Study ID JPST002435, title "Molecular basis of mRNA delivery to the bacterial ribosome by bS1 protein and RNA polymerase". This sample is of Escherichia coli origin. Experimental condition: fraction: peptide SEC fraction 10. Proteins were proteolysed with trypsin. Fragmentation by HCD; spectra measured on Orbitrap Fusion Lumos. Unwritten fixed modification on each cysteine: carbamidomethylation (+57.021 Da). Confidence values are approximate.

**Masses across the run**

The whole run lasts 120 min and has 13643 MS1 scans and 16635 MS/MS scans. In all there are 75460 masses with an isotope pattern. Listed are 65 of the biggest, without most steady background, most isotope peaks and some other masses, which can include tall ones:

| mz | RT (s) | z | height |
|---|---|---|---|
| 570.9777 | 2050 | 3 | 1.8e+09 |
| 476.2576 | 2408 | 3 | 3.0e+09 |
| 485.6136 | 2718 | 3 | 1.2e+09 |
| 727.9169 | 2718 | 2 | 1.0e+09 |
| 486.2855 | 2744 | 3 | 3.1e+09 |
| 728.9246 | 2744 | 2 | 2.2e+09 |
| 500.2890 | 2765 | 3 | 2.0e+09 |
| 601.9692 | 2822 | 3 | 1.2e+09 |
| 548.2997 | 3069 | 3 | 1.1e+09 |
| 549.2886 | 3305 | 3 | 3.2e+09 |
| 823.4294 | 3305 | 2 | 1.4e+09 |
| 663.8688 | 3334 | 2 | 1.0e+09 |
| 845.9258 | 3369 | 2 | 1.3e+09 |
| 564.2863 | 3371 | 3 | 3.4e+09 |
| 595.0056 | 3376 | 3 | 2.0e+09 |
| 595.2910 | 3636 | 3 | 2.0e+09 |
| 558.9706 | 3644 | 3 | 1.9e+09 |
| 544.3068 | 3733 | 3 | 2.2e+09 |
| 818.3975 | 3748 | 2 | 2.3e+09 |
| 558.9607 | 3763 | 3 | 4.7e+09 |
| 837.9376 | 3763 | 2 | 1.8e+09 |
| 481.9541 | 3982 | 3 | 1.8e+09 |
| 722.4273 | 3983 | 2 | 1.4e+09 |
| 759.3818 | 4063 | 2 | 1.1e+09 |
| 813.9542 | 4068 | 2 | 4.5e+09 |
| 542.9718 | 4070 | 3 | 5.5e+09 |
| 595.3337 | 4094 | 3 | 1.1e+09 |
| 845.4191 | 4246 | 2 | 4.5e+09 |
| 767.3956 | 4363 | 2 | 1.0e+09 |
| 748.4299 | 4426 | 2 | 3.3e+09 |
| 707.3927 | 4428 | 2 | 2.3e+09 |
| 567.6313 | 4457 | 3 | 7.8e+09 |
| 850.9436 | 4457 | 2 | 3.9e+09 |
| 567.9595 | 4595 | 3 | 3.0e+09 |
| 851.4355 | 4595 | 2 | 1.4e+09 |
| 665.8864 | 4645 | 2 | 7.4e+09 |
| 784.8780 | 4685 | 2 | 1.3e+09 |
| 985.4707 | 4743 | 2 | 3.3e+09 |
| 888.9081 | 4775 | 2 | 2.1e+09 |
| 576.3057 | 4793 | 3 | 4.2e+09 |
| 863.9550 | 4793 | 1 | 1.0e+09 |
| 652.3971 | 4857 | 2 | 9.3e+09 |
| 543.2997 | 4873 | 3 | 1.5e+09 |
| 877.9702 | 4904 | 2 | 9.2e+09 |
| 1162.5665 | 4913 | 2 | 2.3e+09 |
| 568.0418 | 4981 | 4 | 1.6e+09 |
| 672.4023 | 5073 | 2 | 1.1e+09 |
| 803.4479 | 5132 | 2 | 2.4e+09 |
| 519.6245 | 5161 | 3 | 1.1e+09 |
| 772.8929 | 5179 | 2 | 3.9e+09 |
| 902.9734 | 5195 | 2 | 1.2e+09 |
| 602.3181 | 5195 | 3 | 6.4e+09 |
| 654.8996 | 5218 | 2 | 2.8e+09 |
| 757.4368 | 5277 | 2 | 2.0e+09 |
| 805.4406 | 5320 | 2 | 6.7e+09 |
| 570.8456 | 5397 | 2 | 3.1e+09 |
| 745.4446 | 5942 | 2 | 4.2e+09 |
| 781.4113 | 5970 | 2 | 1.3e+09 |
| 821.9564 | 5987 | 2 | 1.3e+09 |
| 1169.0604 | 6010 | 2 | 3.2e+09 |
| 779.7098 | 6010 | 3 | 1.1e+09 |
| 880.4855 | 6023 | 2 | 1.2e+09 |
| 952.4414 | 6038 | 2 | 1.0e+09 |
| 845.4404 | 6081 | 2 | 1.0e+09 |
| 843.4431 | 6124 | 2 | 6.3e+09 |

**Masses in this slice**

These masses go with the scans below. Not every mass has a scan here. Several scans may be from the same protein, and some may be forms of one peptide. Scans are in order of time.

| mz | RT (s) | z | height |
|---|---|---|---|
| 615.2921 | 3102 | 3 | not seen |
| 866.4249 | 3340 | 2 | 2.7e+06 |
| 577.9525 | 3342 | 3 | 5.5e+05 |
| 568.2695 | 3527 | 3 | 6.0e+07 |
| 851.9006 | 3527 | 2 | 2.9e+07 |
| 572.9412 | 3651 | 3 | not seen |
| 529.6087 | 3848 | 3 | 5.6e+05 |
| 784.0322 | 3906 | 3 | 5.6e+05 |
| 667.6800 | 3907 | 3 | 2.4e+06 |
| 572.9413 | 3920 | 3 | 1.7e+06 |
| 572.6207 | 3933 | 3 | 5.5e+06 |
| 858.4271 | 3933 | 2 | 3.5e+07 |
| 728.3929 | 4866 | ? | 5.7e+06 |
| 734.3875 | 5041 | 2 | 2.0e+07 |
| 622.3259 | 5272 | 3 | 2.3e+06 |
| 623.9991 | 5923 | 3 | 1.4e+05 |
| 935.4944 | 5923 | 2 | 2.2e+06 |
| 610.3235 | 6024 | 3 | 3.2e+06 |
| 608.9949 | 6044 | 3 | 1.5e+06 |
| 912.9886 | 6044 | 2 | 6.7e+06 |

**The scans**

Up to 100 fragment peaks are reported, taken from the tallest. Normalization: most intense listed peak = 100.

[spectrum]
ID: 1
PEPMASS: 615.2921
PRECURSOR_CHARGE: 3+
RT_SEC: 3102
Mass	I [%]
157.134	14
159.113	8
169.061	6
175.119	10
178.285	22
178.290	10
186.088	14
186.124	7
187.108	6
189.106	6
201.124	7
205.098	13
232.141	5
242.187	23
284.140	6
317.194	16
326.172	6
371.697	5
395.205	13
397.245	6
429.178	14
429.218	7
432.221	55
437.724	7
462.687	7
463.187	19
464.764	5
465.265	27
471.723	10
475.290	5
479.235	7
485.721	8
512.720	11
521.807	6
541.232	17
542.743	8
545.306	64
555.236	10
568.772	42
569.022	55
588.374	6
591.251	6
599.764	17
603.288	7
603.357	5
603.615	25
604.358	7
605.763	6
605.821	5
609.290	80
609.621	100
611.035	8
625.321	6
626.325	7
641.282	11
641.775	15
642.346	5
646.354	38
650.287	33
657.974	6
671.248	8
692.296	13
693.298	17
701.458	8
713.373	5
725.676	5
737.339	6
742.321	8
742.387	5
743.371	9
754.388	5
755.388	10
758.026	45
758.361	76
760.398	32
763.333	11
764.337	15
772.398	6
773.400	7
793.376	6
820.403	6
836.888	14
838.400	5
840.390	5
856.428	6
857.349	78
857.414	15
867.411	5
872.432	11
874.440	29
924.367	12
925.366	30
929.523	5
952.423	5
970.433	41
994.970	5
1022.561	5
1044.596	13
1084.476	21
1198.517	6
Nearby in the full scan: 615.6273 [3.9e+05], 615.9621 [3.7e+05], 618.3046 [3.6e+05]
Explained peaks: 159.113 (a2), 175.119 (y1), 187.108 (b2), 317.194 (y3), 371.697 (y7-H2O²⁺), 395.205 (b4), 429.178 (b8²⁺), 432.221 (y4), 437.724 (y8²⁺), 485.721 (b9²⁺), 542.743 (b10²⁺), 545.306 (y5), 591.251 (b11-NH3²⁺), 599.764 (b11²⁺), 609.290 (parent-H2O³⁺), 609.621 (parent-NH3³⁺), 641.282 (b12-H2O²⁺), 641.775 (b12-NH3²⁺), 646.354 (y6), 650.287 (b12²⁺), 742.321 (b7), 742.387 (y7-H2O), 743.371 (y7-NH3), 760.398 (y7), 764.337 (b14²⁺), 856.428 (y8-H2O), 857.349 (b8), 857.414 (y8-NH3), 874.440 (y8), 952.423 (b9-H2O), 970.433 (b9), 1084.476 (b10), 1198.517 (b11)
Putative peptide: SVAHSMEDINNTIDAAR
Confidence in the match: 0.99
Source protein: Glutamate-1-semialdehyde 2,1-aminomutase (hemL, Q8X4V5)

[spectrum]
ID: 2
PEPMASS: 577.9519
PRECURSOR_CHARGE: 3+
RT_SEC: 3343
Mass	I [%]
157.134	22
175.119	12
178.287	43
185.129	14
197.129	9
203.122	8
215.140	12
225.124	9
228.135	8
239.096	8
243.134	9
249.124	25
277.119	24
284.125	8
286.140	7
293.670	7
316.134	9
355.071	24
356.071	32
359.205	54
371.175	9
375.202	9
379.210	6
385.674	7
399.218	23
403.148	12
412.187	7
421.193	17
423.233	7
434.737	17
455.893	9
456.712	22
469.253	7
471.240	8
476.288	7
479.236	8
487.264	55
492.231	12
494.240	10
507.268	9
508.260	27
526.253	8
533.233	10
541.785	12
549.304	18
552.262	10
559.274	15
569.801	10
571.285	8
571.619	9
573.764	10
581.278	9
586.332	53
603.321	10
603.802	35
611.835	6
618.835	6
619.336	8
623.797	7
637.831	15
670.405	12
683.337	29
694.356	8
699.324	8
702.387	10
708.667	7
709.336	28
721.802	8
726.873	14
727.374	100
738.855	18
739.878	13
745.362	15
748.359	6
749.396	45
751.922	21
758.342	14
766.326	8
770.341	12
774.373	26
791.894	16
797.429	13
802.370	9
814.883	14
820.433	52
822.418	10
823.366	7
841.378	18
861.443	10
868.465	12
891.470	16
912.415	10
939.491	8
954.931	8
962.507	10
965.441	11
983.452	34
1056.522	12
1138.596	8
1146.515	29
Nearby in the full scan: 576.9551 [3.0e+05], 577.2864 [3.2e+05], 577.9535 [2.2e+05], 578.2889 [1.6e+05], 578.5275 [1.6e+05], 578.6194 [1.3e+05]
Explained peaks: 175.119 (y1), 215.140 (a2), 225.124 (b2-H2O), 243.134 (b2), 284.125 (internal GPE), 293.670 (y5²⁺), 316.134 (internal PM[Oxidation]A), 359.205 (y3), 375.202 (y6²⁺), 469.253 (y4-H2O), 487.264 (y4), 526.253 (b5), 586.332 (y5), 603.802 (y11²⁺), 745.362 (y14²⁺), 749.396 (y6), 770.341 (b7), 820.433 (y7), 823.366 (b8-H2O), 841.378 (b8), 891.470 (y8), 912.415 (b9), 962.507 (y9), 965.441 (b10-H2O), 983.452 (b10), 1146.515 (b11)
Putative peptide: ELGPEPM[Oxidation]AAAYVQPSR
Confidence in the match: 0.99
Source protein: Glycine--tRNA ligase alpha subunit (glyQ, P00960)

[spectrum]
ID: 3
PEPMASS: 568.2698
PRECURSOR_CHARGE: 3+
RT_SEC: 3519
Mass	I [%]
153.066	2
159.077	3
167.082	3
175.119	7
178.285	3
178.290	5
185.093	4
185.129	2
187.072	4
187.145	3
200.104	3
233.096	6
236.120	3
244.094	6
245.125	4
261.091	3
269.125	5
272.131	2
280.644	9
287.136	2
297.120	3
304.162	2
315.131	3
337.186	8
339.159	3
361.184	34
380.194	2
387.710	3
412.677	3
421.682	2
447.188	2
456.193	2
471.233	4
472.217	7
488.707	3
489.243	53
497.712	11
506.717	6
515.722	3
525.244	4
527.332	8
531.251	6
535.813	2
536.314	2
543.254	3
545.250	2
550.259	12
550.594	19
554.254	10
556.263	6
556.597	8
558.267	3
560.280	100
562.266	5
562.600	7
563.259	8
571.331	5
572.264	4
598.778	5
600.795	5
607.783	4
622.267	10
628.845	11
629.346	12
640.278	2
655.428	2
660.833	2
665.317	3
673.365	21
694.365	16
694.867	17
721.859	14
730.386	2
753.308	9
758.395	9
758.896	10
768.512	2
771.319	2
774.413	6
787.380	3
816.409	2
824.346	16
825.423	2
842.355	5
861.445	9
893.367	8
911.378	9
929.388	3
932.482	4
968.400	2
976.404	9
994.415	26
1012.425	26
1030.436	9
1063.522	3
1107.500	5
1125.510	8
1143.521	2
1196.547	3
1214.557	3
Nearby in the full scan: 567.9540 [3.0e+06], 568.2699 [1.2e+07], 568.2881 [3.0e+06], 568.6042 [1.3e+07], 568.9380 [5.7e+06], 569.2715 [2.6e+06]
Explained peaks: 159.077 (internal AS), 175.119 (y1), 185.129 (internal LA), 200.104 (internal AQ), 233.096 (a2), 236.120 (y4-H2O²⁺), 245.125 (y4²⁺), 261.091 (b2), 272.131 (y5-NH3²⁺), 280.644 (y5²⁺), 287.136 (y2-NH3), 304.162 (y2), 337.186 (y6²⁺), 361.184 (y3), 380.194 (internal LEH), 387.710 (y7²⁺), 412.677 (b7-H2O²⁺), 421.682 (b7²⁺), 456.193 (b8-H2O²⁺), 471.233 (y4-H2O), 472.217 (y4-NH3), 489.243 (y4), 506.717 (b9-H2O²⁺), 515.722 (b9²⁺), 543.254 (y5-NH3), 560.280 (y5), 562.266 (parent-H2O³⁺), 562.600 (parent-NH3³⁺), 563.259 (b10-H2O²⁺), 572.264 (b10²⁺), 598.778 (b11-H2O²⁺), 600.795 (y11²⁺), 607.783 (b11²⁺), 622.267 (b5-H2O), 640.278 (b5), 665.317 (y12²⁺), 673.365 (y6), 721.859 (y13²⁺), 753.308 (b6-H2O), 771.319 (b6), 774.413 (y7), 787.380 (y14²⁺), 824.346 (b7-H2O), 842.355 (b7), 861.445 (y8), 911.378 (b8-H2O), 929.388 (b8), 932.482 (y9), 1012.425 (b9-H2O), 1030.436 (b9), 1063.522 (y10), 1125.510 (b10-H2O), 1143.521 (b10), 1196.547 (b11-H2O), 1214.557 (b11)
Putative peptide: EMLEHMASTLAQGER
Confidence in the match: 0.99
Source protein: Integration host factor subunit beta (ihfB, P0A6Y3)
Probably co-isolated: ADGAMDAGNMLKPALAR (3+), giving 187.072 (b2), 244.094 (b3), 315.131 (b4), 527.332 (y5), 655.428 (y6), 768.512 (y7)

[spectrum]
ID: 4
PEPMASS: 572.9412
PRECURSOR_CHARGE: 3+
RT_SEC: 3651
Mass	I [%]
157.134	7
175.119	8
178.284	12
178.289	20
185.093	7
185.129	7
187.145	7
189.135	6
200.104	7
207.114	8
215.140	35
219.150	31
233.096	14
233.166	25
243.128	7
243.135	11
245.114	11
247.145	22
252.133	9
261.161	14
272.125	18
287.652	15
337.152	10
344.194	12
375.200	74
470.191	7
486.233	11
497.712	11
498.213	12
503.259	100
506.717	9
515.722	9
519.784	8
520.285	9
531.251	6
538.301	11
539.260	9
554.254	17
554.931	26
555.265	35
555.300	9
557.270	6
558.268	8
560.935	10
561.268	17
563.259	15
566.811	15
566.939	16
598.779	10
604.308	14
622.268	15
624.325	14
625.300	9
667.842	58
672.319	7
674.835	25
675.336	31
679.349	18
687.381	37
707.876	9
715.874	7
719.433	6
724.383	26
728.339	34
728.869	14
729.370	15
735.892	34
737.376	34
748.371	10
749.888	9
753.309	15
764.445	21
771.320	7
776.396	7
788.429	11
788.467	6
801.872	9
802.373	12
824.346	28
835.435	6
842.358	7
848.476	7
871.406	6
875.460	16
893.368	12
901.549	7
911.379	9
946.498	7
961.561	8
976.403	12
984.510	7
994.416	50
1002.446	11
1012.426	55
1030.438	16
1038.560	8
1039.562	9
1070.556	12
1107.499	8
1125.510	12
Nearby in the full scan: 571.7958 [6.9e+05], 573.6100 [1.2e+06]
Compared with scan 3, the neutral mass is about 14.01 Da heavier. The peaks in common include scan 3's b6, b7, b9, b9²⁺ and y1. Moved by the same mass, divided by the ion's charge: that scan's y3 to 375.200, y4 to 503.259, y4²⁺ to 252.133, y5²⁺ to 287.652, y6 to 687.381.
Explained peaks: 175.119 (y1), 233.096 (a2), 243.128 (y4-H2O²⁺), 252.133 (y4²⁺), 287.652 (y5²⁺), 344.194 (y6²⁺), 375.200 (y3), 486.233 (y4-NH3), 503.259 (y4), 506.717 (b9-H2O²⁺), 515.722 (b9²⁺), 557.270 (y5-NH3), 563.259 (b10-H2O²⁺), 566.939 (parent-H2O³⁺), 598.779 (b11-H2O²⁺), 622.268 (b5-H2O), 672.319 (y12²⁺), 687.381 (y6), 728.869 (y13²⁺), 729.370 (y13²⁺ 13C), 753.309 (b6-H2O), 771.320 (b6), 788.429 (y7), 824.346 (b7-H2O), 842.358 (b7), 875.460 (y8), 911.379 (b8-H2O), 946.498 (y9), 1002.446 (a9), 1012.426 (b9-H2O), 1030.438 (b9), 1125.510 (b10-H2O)
Putative peptide: EMLEHMASTLAQGE[Methyl]R
Confidence in the match: 0.85
Source protein: Integration host factor subunit beta (ihfB, P0A6Y3)

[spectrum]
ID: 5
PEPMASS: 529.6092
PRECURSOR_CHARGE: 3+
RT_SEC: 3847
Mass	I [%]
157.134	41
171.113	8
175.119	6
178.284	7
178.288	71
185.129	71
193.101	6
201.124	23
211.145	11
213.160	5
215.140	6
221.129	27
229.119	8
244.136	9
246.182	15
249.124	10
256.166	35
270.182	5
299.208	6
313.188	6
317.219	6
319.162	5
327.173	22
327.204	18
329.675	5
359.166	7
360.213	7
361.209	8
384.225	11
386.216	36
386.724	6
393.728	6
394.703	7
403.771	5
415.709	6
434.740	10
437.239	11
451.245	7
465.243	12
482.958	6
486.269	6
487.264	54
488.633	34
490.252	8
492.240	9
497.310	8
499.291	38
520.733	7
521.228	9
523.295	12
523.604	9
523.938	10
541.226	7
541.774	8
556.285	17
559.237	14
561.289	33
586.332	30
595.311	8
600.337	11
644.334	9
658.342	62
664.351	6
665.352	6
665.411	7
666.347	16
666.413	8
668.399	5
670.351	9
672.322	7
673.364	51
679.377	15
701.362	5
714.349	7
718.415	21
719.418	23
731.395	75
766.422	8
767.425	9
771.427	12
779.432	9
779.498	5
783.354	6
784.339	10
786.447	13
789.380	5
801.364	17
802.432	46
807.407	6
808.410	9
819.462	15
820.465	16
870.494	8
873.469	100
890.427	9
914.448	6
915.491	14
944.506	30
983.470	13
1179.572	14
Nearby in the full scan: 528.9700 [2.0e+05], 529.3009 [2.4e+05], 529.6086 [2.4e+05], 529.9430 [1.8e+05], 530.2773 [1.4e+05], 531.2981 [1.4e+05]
Explained peaks: 175.119 (y1), 201.124 (a2), 229.119 (b2), 244.136 (y4²⁺), 386.216 (y3), 393.728 (y7²⁺), 487.264 (y4), 523.604 (parent-H2O³⁺), 523.938 (parent-H2O³⁺ 13C), 541.226 (b5-H2O), 559.237 (b5), 586.332 (y5), 672.322 (b6), 673.364 (y6), 783.354 (b7-H2O), 784.339 (b7-NH3), 786.447 (y7), 801.364 (b7), 914.448 (b8), 915.491 (y8), 983.470 (b9-H2O)
Putative peptide: LDDNTIEISVTPNR
Confidence in the match: 0.99
Source protein: Phenylalanine--tRNA ligase beta subunit (pheT, Q8XE32)

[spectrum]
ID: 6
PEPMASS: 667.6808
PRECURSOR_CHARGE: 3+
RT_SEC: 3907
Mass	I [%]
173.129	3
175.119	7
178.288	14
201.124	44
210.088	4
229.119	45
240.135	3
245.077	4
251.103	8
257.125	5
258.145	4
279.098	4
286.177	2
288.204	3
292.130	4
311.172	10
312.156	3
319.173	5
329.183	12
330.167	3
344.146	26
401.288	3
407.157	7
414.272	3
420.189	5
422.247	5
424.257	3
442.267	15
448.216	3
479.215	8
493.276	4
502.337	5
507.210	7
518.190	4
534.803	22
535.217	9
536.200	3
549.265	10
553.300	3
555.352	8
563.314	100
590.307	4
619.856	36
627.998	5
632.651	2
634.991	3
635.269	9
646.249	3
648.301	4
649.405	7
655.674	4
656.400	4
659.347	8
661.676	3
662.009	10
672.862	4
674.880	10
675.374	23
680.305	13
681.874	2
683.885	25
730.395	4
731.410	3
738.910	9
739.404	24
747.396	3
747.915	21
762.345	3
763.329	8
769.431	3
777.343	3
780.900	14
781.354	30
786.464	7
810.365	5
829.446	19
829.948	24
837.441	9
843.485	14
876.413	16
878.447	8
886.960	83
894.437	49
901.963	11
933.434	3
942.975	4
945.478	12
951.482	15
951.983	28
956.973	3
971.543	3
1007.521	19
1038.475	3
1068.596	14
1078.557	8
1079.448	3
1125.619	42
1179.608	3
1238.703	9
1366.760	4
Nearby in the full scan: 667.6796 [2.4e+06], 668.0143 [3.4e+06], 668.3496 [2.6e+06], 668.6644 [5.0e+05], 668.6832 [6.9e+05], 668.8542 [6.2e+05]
Explained peaks: 175.119 (y1), 201.124 (a2), 229.119 (b2), 245.077 (internal ED), 251.103 (internal DY-CO), 257.125 (internal QQ), 279.098 (internal DY), 288.204 (y2), 292.130 (internal YQ), 344.146 (b3), 401.288 (y3), 407.157 (internal DYQ), 420.189 (internal YQQ), 422.247 (y7²⁺), 479.215 (a4), 502.337 (y4), 507.210 (b4), 534.803 (y9²⁺), 535.217 (internal DYQQ), 536.200 (internal EDYQ), 553.300 (y14³⁺), 563.314 (y10²⁺), 619.856 (y11²⁺), 635.269 (b5), 649.405 (y5), 661.676 (parent-H2O³⁺), 662.009 (parent-NH3³⁺), 674.880 (y12-H2O²⁺), 675.374 (y12-NH3²⁺), 683.885 (y12²⁺), 738.910 (y13-H2O²⁺), 739.404 (y13-NH3²⁺), 747.915 (y13²⁺), 763.329 (b6), 769.431 (y6-NH3), 786.464 (y6), 829.446 (y14²⁺), 829.948 (y14²⁺ 13C), 843.485 (y7), 876.413 (b7), 878.447 (y15-NH3²⁺), 886.960 (y15²⁺), 933.434 (b8), 942.975 (y16-NH3²⁺), 951.482 (y16²⁺), 951.983 (y16²⁺ 13C), 971.543 (y8), 1068.596 (y9), 1125.619 (y10), 1238.703 (y11), 1366.760 (y12)
Putative peptide: VEDYQQIGPQGHFTLLR
Confidence in the match: 0.99
Source protein: UDP-N-acetylmuramate--L-alanine ligase (murC, P65471)

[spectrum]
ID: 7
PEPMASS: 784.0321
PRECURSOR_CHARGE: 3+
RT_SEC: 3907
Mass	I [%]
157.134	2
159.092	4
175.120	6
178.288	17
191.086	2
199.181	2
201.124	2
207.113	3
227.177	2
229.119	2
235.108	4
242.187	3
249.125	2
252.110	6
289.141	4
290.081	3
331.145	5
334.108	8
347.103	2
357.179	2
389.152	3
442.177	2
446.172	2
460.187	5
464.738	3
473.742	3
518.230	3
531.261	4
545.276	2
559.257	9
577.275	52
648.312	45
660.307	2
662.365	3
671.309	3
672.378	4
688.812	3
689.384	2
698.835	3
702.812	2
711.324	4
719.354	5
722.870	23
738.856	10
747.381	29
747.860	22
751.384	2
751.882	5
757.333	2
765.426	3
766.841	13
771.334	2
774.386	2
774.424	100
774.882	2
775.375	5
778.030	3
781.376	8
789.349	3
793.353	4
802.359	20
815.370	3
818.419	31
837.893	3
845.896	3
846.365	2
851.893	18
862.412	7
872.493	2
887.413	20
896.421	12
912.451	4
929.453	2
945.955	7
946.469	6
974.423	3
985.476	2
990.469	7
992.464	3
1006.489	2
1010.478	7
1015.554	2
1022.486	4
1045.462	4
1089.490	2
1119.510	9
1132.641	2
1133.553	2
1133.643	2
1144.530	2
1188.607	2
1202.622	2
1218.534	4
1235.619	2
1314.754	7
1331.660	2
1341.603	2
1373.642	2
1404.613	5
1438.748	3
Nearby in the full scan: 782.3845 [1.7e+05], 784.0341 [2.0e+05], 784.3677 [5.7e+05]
Explained peaks: 159.092 (immonium W), 175.120 (y1), 201.124 (internal VT), 229.119 (internal EV), 289.141 (y4²⁺), 290.081 (internal CE), 331.145 (b3), 347.103 (internal GCE), 389.152 (internal CEV), 442.177 (b4-H2O), 446.172 (internal GCEV), 460.187 (b4), 464.738 (y8-H2O²⁺), 473.742 (y8²⁺), 531.261 (a5), 559.257 (b5), 577.275 (y4), 648.312 (y5), 660.307 (b6), 688.812 (y11²⁺), 702.812 (b12²⁺), 747.381 (y6), 766.841 (b13²⁺), 771.334 (b7-H2O), 778.030 (parent-H2O³⁺), 781.376 (y13²⁺), 789.349 (b7), 793.353 (b14-H2O²⁺), 802.359 (b14²⁺), 818.419 (y7), 845.896 (y14²⁺), 846.365 (b8), 851.893 (b15²⁺), 887.413 (b16²⁺), 896.421 (y15²⁺), 929.453 (y8-NH3), 945.955 (y16²⁺), 946.469 (y8), 1010.478 (y17²⁺), 1089.490 (b10), 1218.534 (b11), 1404.613 (b12)
Putative peptide: LGCEVTEGKDEWQAVAPSW[Dioxidation]R
Confidence in the match: 0.85
Source protein: Phenylalanine--tRNA ligase beta subunit (pheT, Q8XE32)

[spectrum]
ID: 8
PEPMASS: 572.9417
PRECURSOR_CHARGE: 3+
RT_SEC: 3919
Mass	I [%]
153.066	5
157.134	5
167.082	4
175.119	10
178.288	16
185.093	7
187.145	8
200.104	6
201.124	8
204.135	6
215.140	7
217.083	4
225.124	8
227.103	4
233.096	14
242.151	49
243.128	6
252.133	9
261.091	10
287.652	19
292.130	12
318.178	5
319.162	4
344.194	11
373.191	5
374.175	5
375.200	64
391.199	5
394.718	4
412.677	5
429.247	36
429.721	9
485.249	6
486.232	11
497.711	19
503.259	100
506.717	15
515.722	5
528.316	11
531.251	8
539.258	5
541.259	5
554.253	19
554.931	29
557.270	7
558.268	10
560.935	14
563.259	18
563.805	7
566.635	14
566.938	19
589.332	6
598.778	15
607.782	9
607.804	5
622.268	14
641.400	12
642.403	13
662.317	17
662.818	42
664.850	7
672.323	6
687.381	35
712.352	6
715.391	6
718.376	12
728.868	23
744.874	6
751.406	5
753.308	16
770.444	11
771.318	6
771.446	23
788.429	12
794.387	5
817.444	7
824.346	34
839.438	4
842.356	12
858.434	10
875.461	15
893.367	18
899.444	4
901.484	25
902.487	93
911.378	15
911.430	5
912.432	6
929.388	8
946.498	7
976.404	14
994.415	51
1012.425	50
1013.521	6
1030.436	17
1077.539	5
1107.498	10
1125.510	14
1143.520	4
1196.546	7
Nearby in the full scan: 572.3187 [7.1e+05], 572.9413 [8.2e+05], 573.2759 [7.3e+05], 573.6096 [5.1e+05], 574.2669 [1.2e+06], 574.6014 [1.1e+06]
The same precursor as scan 4, but 4 min later. The peaks in common include scan 4's y5²⁺, y6, y6²⁺, y7, y8, y9, y12²⁺ and y13²⁺.
Explained peaks: 175.119 (y1), 187.145 (internal TL-CO), 200.104 (internal AQ), 215.140 (internal TL), 233.096 (a2), 243.128 (y4-H2O²⁺), 252.133 (y4²⁺), 261.091 (b2), 287.652 (y5²⁺), 318.178 (y2), 344.194 (y6²⁺), 374.175 (b3), 375.200 (y3), 394.718 (y7²⁺), 412.677 (b7-H2O²⁺), 429.721 (y8-NH3²⁺), 485.249 (y4-H2O), 486.232 (y4-NH3), 503.259 (y4), 506.717 (b9-H2O²⁺), 515.722 (b9²⁺), 557.270 (y5-NH3), 563.259 (b10-H2O²⁺), 566.938 (parent-H2O³⁺), 598.778 (b11-H2O²⁺), 607.782 (b11²⁺), 607.804 (y11²⁺), 622.268 (b5-H2O), 672.323 (y12²⁺), 687.381 (y6), 728.868 (y13²⁺), 753.308 (b6-H2O), 771.318 (b6), 788.429 (y7), 794.387 (y14²⁺), 824.346 (b7-H2O), 842.356 (b7), 858.434 (y8-NH3), 875.461 (y8), 911.378 (b8-H2O), 929.388 (b8), 946.498 (y9), 1012.425 (b9-H2O), 1030.436 (b9), 1077.539 (y10), 1125.510 (b10-H2O), 1143.520 (b10), 1196.546 (b11-H2O)
Putative peptide: EMLEHMASTLAQGE[Methyl]R
Confidence in the match: 0.90
Source protein: Integration host factor subunit beta (ihfB, P0A6Y3)

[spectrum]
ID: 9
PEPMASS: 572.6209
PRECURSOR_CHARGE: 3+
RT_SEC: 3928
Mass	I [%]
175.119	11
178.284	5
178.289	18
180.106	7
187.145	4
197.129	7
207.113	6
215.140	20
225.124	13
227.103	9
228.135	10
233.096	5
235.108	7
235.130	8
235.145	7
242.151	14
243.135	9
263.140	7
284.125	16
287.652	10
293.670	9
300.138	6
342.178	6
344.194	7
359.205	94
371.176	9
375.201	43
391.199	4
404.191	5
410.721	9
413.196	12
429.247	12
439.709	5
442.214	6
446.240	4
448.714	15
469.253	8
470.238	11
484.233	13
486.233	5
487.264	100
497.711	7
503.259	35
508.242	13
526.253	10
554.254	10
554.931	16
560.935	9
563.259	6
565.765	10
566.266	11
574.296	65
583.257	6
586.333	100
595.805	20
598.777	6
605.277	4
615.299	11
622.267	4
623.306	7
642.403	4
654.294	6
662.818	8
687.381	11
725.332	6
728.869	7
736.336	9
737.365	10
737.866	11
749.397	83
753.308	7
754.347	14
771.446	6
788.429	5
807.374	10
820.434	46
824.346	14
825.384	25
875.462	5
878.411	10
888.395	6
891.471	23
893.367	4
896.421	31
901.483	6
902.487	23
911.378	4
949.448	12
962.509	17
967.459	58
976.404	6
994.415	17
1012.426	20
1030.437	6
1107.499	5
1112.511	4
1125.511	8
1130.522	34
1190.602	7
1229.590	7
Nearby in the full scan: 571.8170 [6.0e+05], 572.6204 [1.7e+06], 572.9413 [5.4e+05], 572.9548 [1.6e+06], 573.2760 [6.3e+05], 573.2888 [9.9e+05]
Compared with scan 2, this peptide measures about 15.99 Da lighter. Recurring here: scan 2's y4, y5, y5²⁺, y6, y6²⁺, y7, y8 and y9. Shifted by that mass: that scan's b7 to 754.347, b8 to 825.384, b9 to 896.421, b10 to 967.459, b11 to 1130.522.
Explained peaks: 175.119 (y1), 180.106 (y3²⁺), 207.113 (internal AY-CO), 215.140 (a2), 225.124 (b2-H2O), 227.103 (internal PE), 228.135 (internal VQ), 235.108 (internal AY), 235.130 (y4-H2O²⁺), 235.145 (internal YV-CO), 243.135 (b2), 263.140 (internal YV), 284.125 (internal GPE), 293.670 (y5²⁺), 300.138 (internal PMA), 342.178 (y3-NH3), 359.205 (y3), 371.176 (internal PMAA), 375.201 (y6²⁺), 391.199 (internal YVQ), 410.721 (y7²⁺), 442.214 (internal PMAAA), 446.240 (y8²⁺), 469.253 (y4-H2O), 470.238 (y4-NH3), 487.264 (y4), 508.242 (b5-H2O), 526.253 (b5), 586.333 (y5), 595.805 (y11²⁺), 605.277 (internal PMAAAY), 623.306 (b6), 736.336 (b7-H2O), 737.365 (y14²⁺), 737.866 (y14²⁺ 13C), 749.397 (y6), 754.347 (b7), 807.374 (b8-H2O), 820.434 (y7), 825.384 (b8), 878.411 (b9-H2O), 891.471 (y8), 896.421 (b9), 949.448 (b10-H2O), 962.509 (y9), 967.459 (b10), 1112.511 (b11-H2O), 1130.522 (b11), 1190.602 (y11), 1229.590 (b12)
Putative peptide: ELGPEPMAAAYVQPSR
Confidence in the match: 0.99
Source protein: Glycine--tRNA ligase alpha subunit (glyQ, P00960)

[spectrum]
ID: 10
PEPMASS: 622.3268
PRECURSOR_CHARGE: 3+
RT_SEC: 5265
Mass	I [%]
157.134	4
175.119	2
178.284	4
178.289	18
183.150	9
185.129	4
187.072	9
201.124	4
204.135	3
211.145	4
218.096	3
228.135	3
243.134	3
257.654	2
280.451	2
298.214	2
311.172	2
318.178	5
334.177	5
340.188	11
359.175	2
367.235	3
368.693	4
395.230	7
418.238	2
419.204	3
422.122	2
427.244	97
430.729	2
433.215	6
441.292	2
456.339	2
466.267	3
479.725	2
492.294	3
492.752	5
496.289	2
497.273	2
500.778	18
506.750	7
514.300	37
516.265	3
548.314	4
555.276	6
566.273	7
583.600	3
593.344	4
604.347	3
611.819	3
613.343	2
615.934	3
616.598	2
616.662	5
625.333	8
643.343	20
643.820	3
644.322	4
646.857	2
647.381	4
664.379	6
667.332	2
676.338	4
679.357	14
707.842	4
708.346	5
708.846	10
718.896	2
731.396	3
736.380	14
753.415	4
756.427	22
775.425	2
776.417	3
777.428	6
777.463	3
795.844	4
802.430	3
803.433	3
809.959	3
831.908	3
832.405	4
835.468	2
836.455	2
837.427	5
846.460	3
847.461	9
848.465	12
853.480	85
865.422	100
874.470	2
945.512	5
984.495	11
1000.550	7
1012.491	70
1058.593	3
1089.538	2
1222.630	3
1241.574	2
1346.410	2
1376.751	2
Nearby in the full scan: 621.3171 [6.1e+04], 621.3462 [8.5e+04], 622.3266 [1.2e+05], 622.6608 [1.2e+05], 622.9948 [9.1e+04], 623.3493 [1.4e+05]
Explained peaks: 183.150 (internal PL-CO), 187.072 (internal GE), 204.135 (y2), 211.145 (internal PL), 243.134 (internal LE), 257.654 (y5²⁺), 311.172 (internal PVN), 318.178 (y3), 340.188 (internal PLE), 368.693 (b6²⁺), 418.238 (y8-H2O²⁺), 419.204 (b3), 427.244 (y8²⁺), 433.215 (b7²⁺), 497.273 (y5-NH3), 500.778 (y9²⁺), 506.750 (b8²⁺), 514.300 (y5), 555.276 (b9²⁺), 566.273 (b4), 611.819 (b10²⁺), 625.333 (y6-H2O), 643.343 (y6), 667.332 (b11-H2O²⁺), 676.338 (b11²⁺), 679.357 (b5), 736.380 (b6), 756.427 (y7), 835.468 (y8-H2O), 836.455 (y8-NH3), 837.427 (a7), 853.480 (y8), 865.422 (b7), 984.495 (a8), 1000.550 (y9), 1012.491 (b8), 1222.630 (b10)
Putative peptide: RFDFLGEFPLEPVNGK
Confidence in the match: 0.99
Source protein: UDP-N-acetylmuramate--L-alanine ligase (murC, P65471)

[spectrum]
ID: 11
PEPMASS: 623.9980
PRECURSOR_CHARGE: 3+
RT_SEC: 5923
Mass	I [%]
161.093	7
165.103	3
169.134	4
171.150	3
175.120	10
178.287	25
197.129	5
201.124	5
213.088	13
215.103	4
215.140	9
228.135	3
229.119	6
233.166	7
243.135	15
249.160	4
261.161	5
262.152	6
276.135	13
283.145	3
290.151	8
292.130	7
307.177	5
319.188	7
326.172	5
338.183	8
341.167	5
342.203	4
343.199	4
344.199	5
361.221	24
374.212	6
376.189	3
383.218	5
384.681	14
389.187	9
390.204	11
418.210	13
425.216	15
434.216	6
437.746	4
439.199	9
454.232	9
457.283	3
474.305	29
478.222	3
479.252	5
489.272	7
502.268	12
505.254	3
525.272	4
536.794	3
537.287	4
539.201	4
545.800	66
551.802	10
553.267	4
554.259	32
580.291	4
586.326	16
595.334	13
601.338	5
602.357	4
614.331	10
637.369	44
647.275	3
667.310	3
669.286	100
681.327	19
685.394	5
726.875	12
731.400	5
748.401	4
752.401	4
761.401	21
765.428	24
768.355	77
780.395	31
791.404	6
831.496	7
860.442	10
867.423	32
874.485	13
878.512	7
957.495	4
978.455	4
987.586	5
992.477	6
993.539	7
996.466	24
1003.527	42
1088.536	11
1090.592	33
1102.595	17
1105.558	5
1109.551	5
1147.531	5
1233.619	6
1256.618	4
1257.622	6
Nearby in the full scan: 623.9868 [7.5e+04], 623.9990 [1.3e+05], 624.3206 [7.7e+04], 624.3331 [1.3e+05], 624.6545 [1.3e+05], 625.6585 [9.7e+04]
Explained peaks: 175.120 (y1), 215.140 (a2), 243.135 (b2), 262.152 (y2), 319.188 (y5²⁺), 326.172 (internal PDL), 361.221 (y3), 374.212 (y6-H2O²⁺), 383.218 (y6²⁺), 390.204 (b3), 439.199 (internal FYQ), 454.232 (internal PDLQ), 457.283 (y4-NH3), 474.305 (y4), 525.272 (a4), 536.794 (y9-H2O²⁺), 537.287 (y9-NH3²⁺), 545.800 (y9²⁺), 553.267 (b4), 586.326 (y10-H2O²⁺), 595.334 (y10²⁺), 637.369 (y5), 681.327 (b5), 748.401 (y6-NH3), 752.401 (a6), 765.428 (y6), 780.395 (b6), 878.512 (y7), 992.477 (b8), 993.539 (y8), 1088.536 (b9-NH3), 1090.592 (y9), 1105.558 (b9), 1233.619 (b10)
Putative peptide: LEFYQVPDLQYIVSR
Confidence in the match: 0.99
Source protein: Holliday junction branch migration complex subunit RuvB (ruvB, P0A813)
Probably co-isolated: AAFQPVFLEVVDESYR (3+), giving 290.151 (b3), 338.183 (y2), 418.210 (b4), 425.216 (y3), 554.259 (y4), 614.331 (b6), 669.286 (y5), 761.401 (b7), 768.355 (y6), 867.423 (y7), 874.485 (b8), 996.466 (y8), 1003.527 (b9), 1102.595 (b10), 1109.551 (y9), 1256.618 (y10)

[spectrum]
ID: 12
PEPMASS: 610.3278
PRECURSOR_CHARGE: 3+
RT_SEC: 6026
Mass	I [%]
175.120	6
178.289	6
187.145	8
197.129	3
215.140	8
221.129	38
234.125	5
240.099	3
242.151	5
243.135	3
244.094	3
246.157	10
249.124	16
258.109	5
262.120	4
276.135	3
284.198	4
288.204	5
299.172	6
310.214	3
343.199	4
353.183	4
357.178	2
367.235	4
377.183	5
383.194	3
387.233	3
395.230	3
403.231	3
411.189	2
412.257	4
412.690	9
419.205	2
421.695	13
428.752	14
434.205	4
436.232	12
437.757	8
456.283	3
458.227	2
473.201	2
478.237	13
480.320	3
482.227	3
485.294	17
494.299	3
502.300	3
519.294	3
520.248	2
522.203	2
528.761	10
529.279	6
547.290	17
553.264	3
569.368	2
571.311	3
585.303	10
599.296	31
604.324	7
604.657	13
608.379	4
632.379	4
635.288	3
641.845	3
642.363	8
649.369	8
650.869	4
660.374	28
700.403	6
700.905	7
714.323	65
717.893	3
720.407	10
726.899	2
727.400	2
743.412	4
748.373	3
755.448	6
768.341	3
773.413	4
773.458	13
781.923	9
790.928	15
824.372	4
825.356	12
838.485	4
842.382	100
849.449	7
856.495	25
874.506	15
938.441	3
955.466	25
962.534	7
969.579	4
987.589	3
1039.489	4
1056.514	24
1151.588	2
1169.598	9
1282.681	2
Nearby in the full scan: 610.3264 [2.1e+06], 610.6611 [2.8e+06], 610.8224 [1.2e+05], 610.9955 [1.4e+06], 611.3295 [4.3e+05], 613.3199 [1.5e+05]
Explained peaks: 175.120 (y1), 187.145 (internal LT-CO), 197.129 (internal LT-H2O), 215.140 (internal LT), 221.129 (a2), 234.125 (internal W[Trp->Kynurenin]A-CO), 242.151 (internal LQ), 244.094 (internal QD), 246.157 (y2), 249.124 (b2), 262.120 (internal W[Trp->Kynurenin]A), 276.135 (internal FQ), 284.198 (internal GLI), 299.172 (internal QGL), 343.199 (internal TLQ), 357.178 (internal LQD), 377.183 (b3), 412.257 (internal QGLI), 412.690 (y6-H2O²⁺), 419.205 (y3-NH3), 421.695 (y6²⁺), 434.205 (b4), 436.232 (y3), 456.283 (internal LTLQ), 458.227 (internal TLQD), 478.237 (y7²⁺), 519.294 (a5), 520.248 (y8-NH3²⁺), 528.761 (y8²⁺), 529.279 (b5-H2O), 547.290 (b5), 585.303 (y9²⁺), 599.296 (y4), 604.324 (parent-H2O³⁺), 604.657 (parent-NH3³⁺), 632.379 (a6), 641.845 (y10²⁺), 642.363 (b6-H2O), 660.374 (b6), 714.323 (y5), 717.893 (y12-H2O²⁺), 726.899 (y12²⁺), 727.400 (y12²⁺ 13C), 755.448 (b7-H2O), 773.458 (b7), 781.923 (y13-H2O²⁺), 790.928 (y13²⁺), 824.372 (y6-H2O), 825.356 (y6-NH3), 842.382 (y6), 856.495 (b8-H2O), 874.506 (b8), 938.441 (y7-NH3), 955.466 (y7), 969.579 (b9-H2O), 987.589 (b9), 1039.489 (y8-NH3), 1056.514 (y8), 1151.588 (y9-H2O), 1169.598 (y9), 1282.681 (y10)
Putative peptide: TFQGLILTLQDYW[Trp->Kynurenin]AR
Confidence in the match: 0.90
Source protein: Glycine--tRNA ligase alpha subunit (glyQ, P00960)

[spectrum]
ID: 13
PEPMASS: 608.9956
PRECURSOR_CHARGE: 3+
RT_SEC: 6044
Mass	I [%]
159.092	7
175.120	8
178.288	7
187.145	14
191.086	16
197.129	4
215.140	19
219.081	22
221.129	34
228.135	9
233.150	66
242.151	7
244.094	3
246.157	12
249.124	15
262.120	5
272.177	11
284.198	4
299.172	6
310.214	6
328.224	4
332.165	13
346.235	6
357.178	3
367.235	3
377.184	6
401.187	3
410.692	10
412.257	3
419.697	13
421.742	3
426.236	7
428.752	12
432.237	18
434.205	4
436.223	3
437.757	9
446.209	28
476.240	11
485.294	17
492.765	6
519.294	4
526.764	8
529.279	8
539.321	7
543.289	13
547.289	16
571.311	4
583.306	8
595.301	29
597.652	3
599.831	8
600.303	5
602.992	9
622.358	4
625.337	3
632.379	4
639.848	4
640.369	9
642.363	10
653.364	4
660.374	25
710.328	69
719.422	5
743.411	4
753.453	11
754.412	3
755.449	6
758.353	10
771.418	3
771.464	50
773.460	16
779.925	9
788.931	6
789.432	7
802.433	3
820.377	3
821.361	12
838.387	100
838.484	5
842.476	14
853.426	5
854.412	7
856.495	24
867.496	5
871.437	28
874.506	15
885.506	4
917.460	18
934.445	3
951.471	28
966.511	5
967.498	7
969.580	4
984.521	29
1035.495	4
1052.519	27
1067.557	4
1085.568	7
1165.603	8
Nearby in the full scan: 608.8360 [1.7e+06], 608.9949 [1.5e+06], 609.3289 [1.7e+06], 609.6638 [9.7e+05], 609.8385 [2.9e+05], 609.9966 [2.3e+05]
Against scan 12, the neutral mass is about 4.00 Da lighter. Shared peaks include that scan's b3, b4, b5, b6, b7, b8, y1 and y2. Shifted by that mass, divided by the ion's charge: that scan's y3 to 432.237, y4 to 595.301, y5 to 710.328, y6 to 838.387, y6²⁺ to 419.697.
Explained peaks: 159.092 (immonium W), 175.120 (y1), 187.145 (internal LT-CO), 197.129 (internal LT-H2O), 215.140 (internal LT), 221.129 (a2), 242.151 (internal LQ), 244.094 (internal QD), 246.157 (y2), 249.124 (b2), 284.198 (internal GLI), 299.172 (internal QGL), 310.214 (internal ILT-H2O), 328.224 (internal ILT), 357.178 (internal LQD), 377.184 (b3), 410.692 (y6-H2O²⁺), 412.257 (internal QGLI), 419.697 (y6²⁺), 432.237 (y3), 434.205 (b4), 476.240 (y7²⁺), 519.294 (a5), 526.764 (y8²⁺), 529.279 (b5-H2O), 547.289 (b5), 583.306 (y9²⁺), 595.301 (y4), 602.992 (parent-H2O³⁺), 632.379 (a6), 639.848 (y10²⁺), 642.363 (b6-H2O), 660.374 (b6), 710.328 (y5), 755.449 (b7-H2O), 773.460 (b7), 779.925 (y13-H2O²⁺), 788.931 (y13²⁺), 789.432 (y13²⁺ 13C), 820.377 (y6-H2O), 821.361 (y6-NH3), 838.387 (y6), 856.495 (b8-H2O), 874.506 (b8), 934.445 (y7-NH3), 951.471 (y7), 969.580 (b9-H2O), 1035.495 (y8-NH3), 1052.519 (y8), 1165.603 (y9)
Putative peptide: TFQGLILTLQDYWAR
Confidence in the match: 0.99
Source protein: Glycine--tRNA ligase alpha subunit (glyQ, P00960)

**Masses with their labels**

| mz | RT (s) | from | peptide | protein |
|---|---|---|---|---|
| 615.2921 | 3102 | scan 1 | SVAHSMEDINNTIDAAR | hemL |
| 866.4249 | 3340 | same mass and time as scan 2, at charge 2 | ELGPEPM[Oxidation]AAAYVQPSR | glyQ |
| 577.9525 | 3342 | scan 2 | ELGPEPM[Oxidation]AAAYVQPSR | glyQ |
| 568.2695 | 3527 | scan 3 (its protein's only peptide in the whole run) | EMLEHMASTLAQGER | ihfB (rests on one peptide) |
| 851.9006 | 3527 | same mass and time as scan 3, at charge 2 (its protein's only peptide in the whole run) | EMLEHMASTLAQGER | ihfB (rests on one peptide) |
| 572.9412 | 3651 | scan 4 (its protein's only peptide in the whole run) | EMLEHMASTLAQGE[Methyl]R | ihfB (rests on one peptide) |
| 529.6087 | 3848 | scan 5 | LDDNTIEISVTPNR | pheT |
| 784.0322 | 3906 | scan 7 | LGCEVTEGKDEWQAVAPSW[Dioxidation]R | pheT |
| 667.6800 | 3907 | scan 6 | VEDYQQIGPQGHFTLLR | murC |
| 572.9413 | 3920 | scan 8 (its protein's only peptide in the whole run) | EMLEHMASTLAQGE[Methyl]R | ihfB (rests on one peptide) |
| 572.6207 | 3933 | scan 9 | ELGPEPMAAAYVQPSR | glyQ |
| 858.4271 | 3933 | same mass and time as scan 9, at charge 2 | ELGPEPMAAAYVQPSR | glyQ |
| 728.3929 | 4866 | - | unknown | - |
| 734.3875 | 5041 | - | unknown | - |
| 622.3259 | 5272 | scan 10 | RFDFLGEFPLEPVNGK | murC |
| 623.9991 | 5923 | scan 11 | LEFYQVPDLQYIVSR | ruvB |
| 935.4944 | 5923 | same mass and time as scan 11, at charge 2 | LEFYQVPDLQYIVSR | ruvB |
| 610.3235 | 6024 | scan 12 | TFQGLILTLQDYW[Trp->Kynurenin]AR | glyQ |
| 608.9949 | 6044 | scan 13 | TFQGLILTLQDYWAR | glyQ |
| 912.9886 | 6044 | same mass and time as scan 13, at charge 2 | TFQGLILTLQDYWAR | glyQ |

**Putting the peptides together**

- Scans 2, 9, 12 and 13: 2 peptides of Glycine--tRNA ligase alpha subunit (glyQ, P00960). These scans cover residues 8-22 and 48-63 of its 303 residues.
- Scans 5 and 7: 2 peptides of Phenylalanine--tRNA ligase beta subunit (pheT, Q8XE32). These scans cover residues 153-166 and 433-452 of its 795 residues.
- Scans 6 and 10: 2 peptides of UDP-N-acetylmuramate--L-alanine ligase (murC, P65471). These scans cover residues 260-276 and 327-342 of its 491 residues.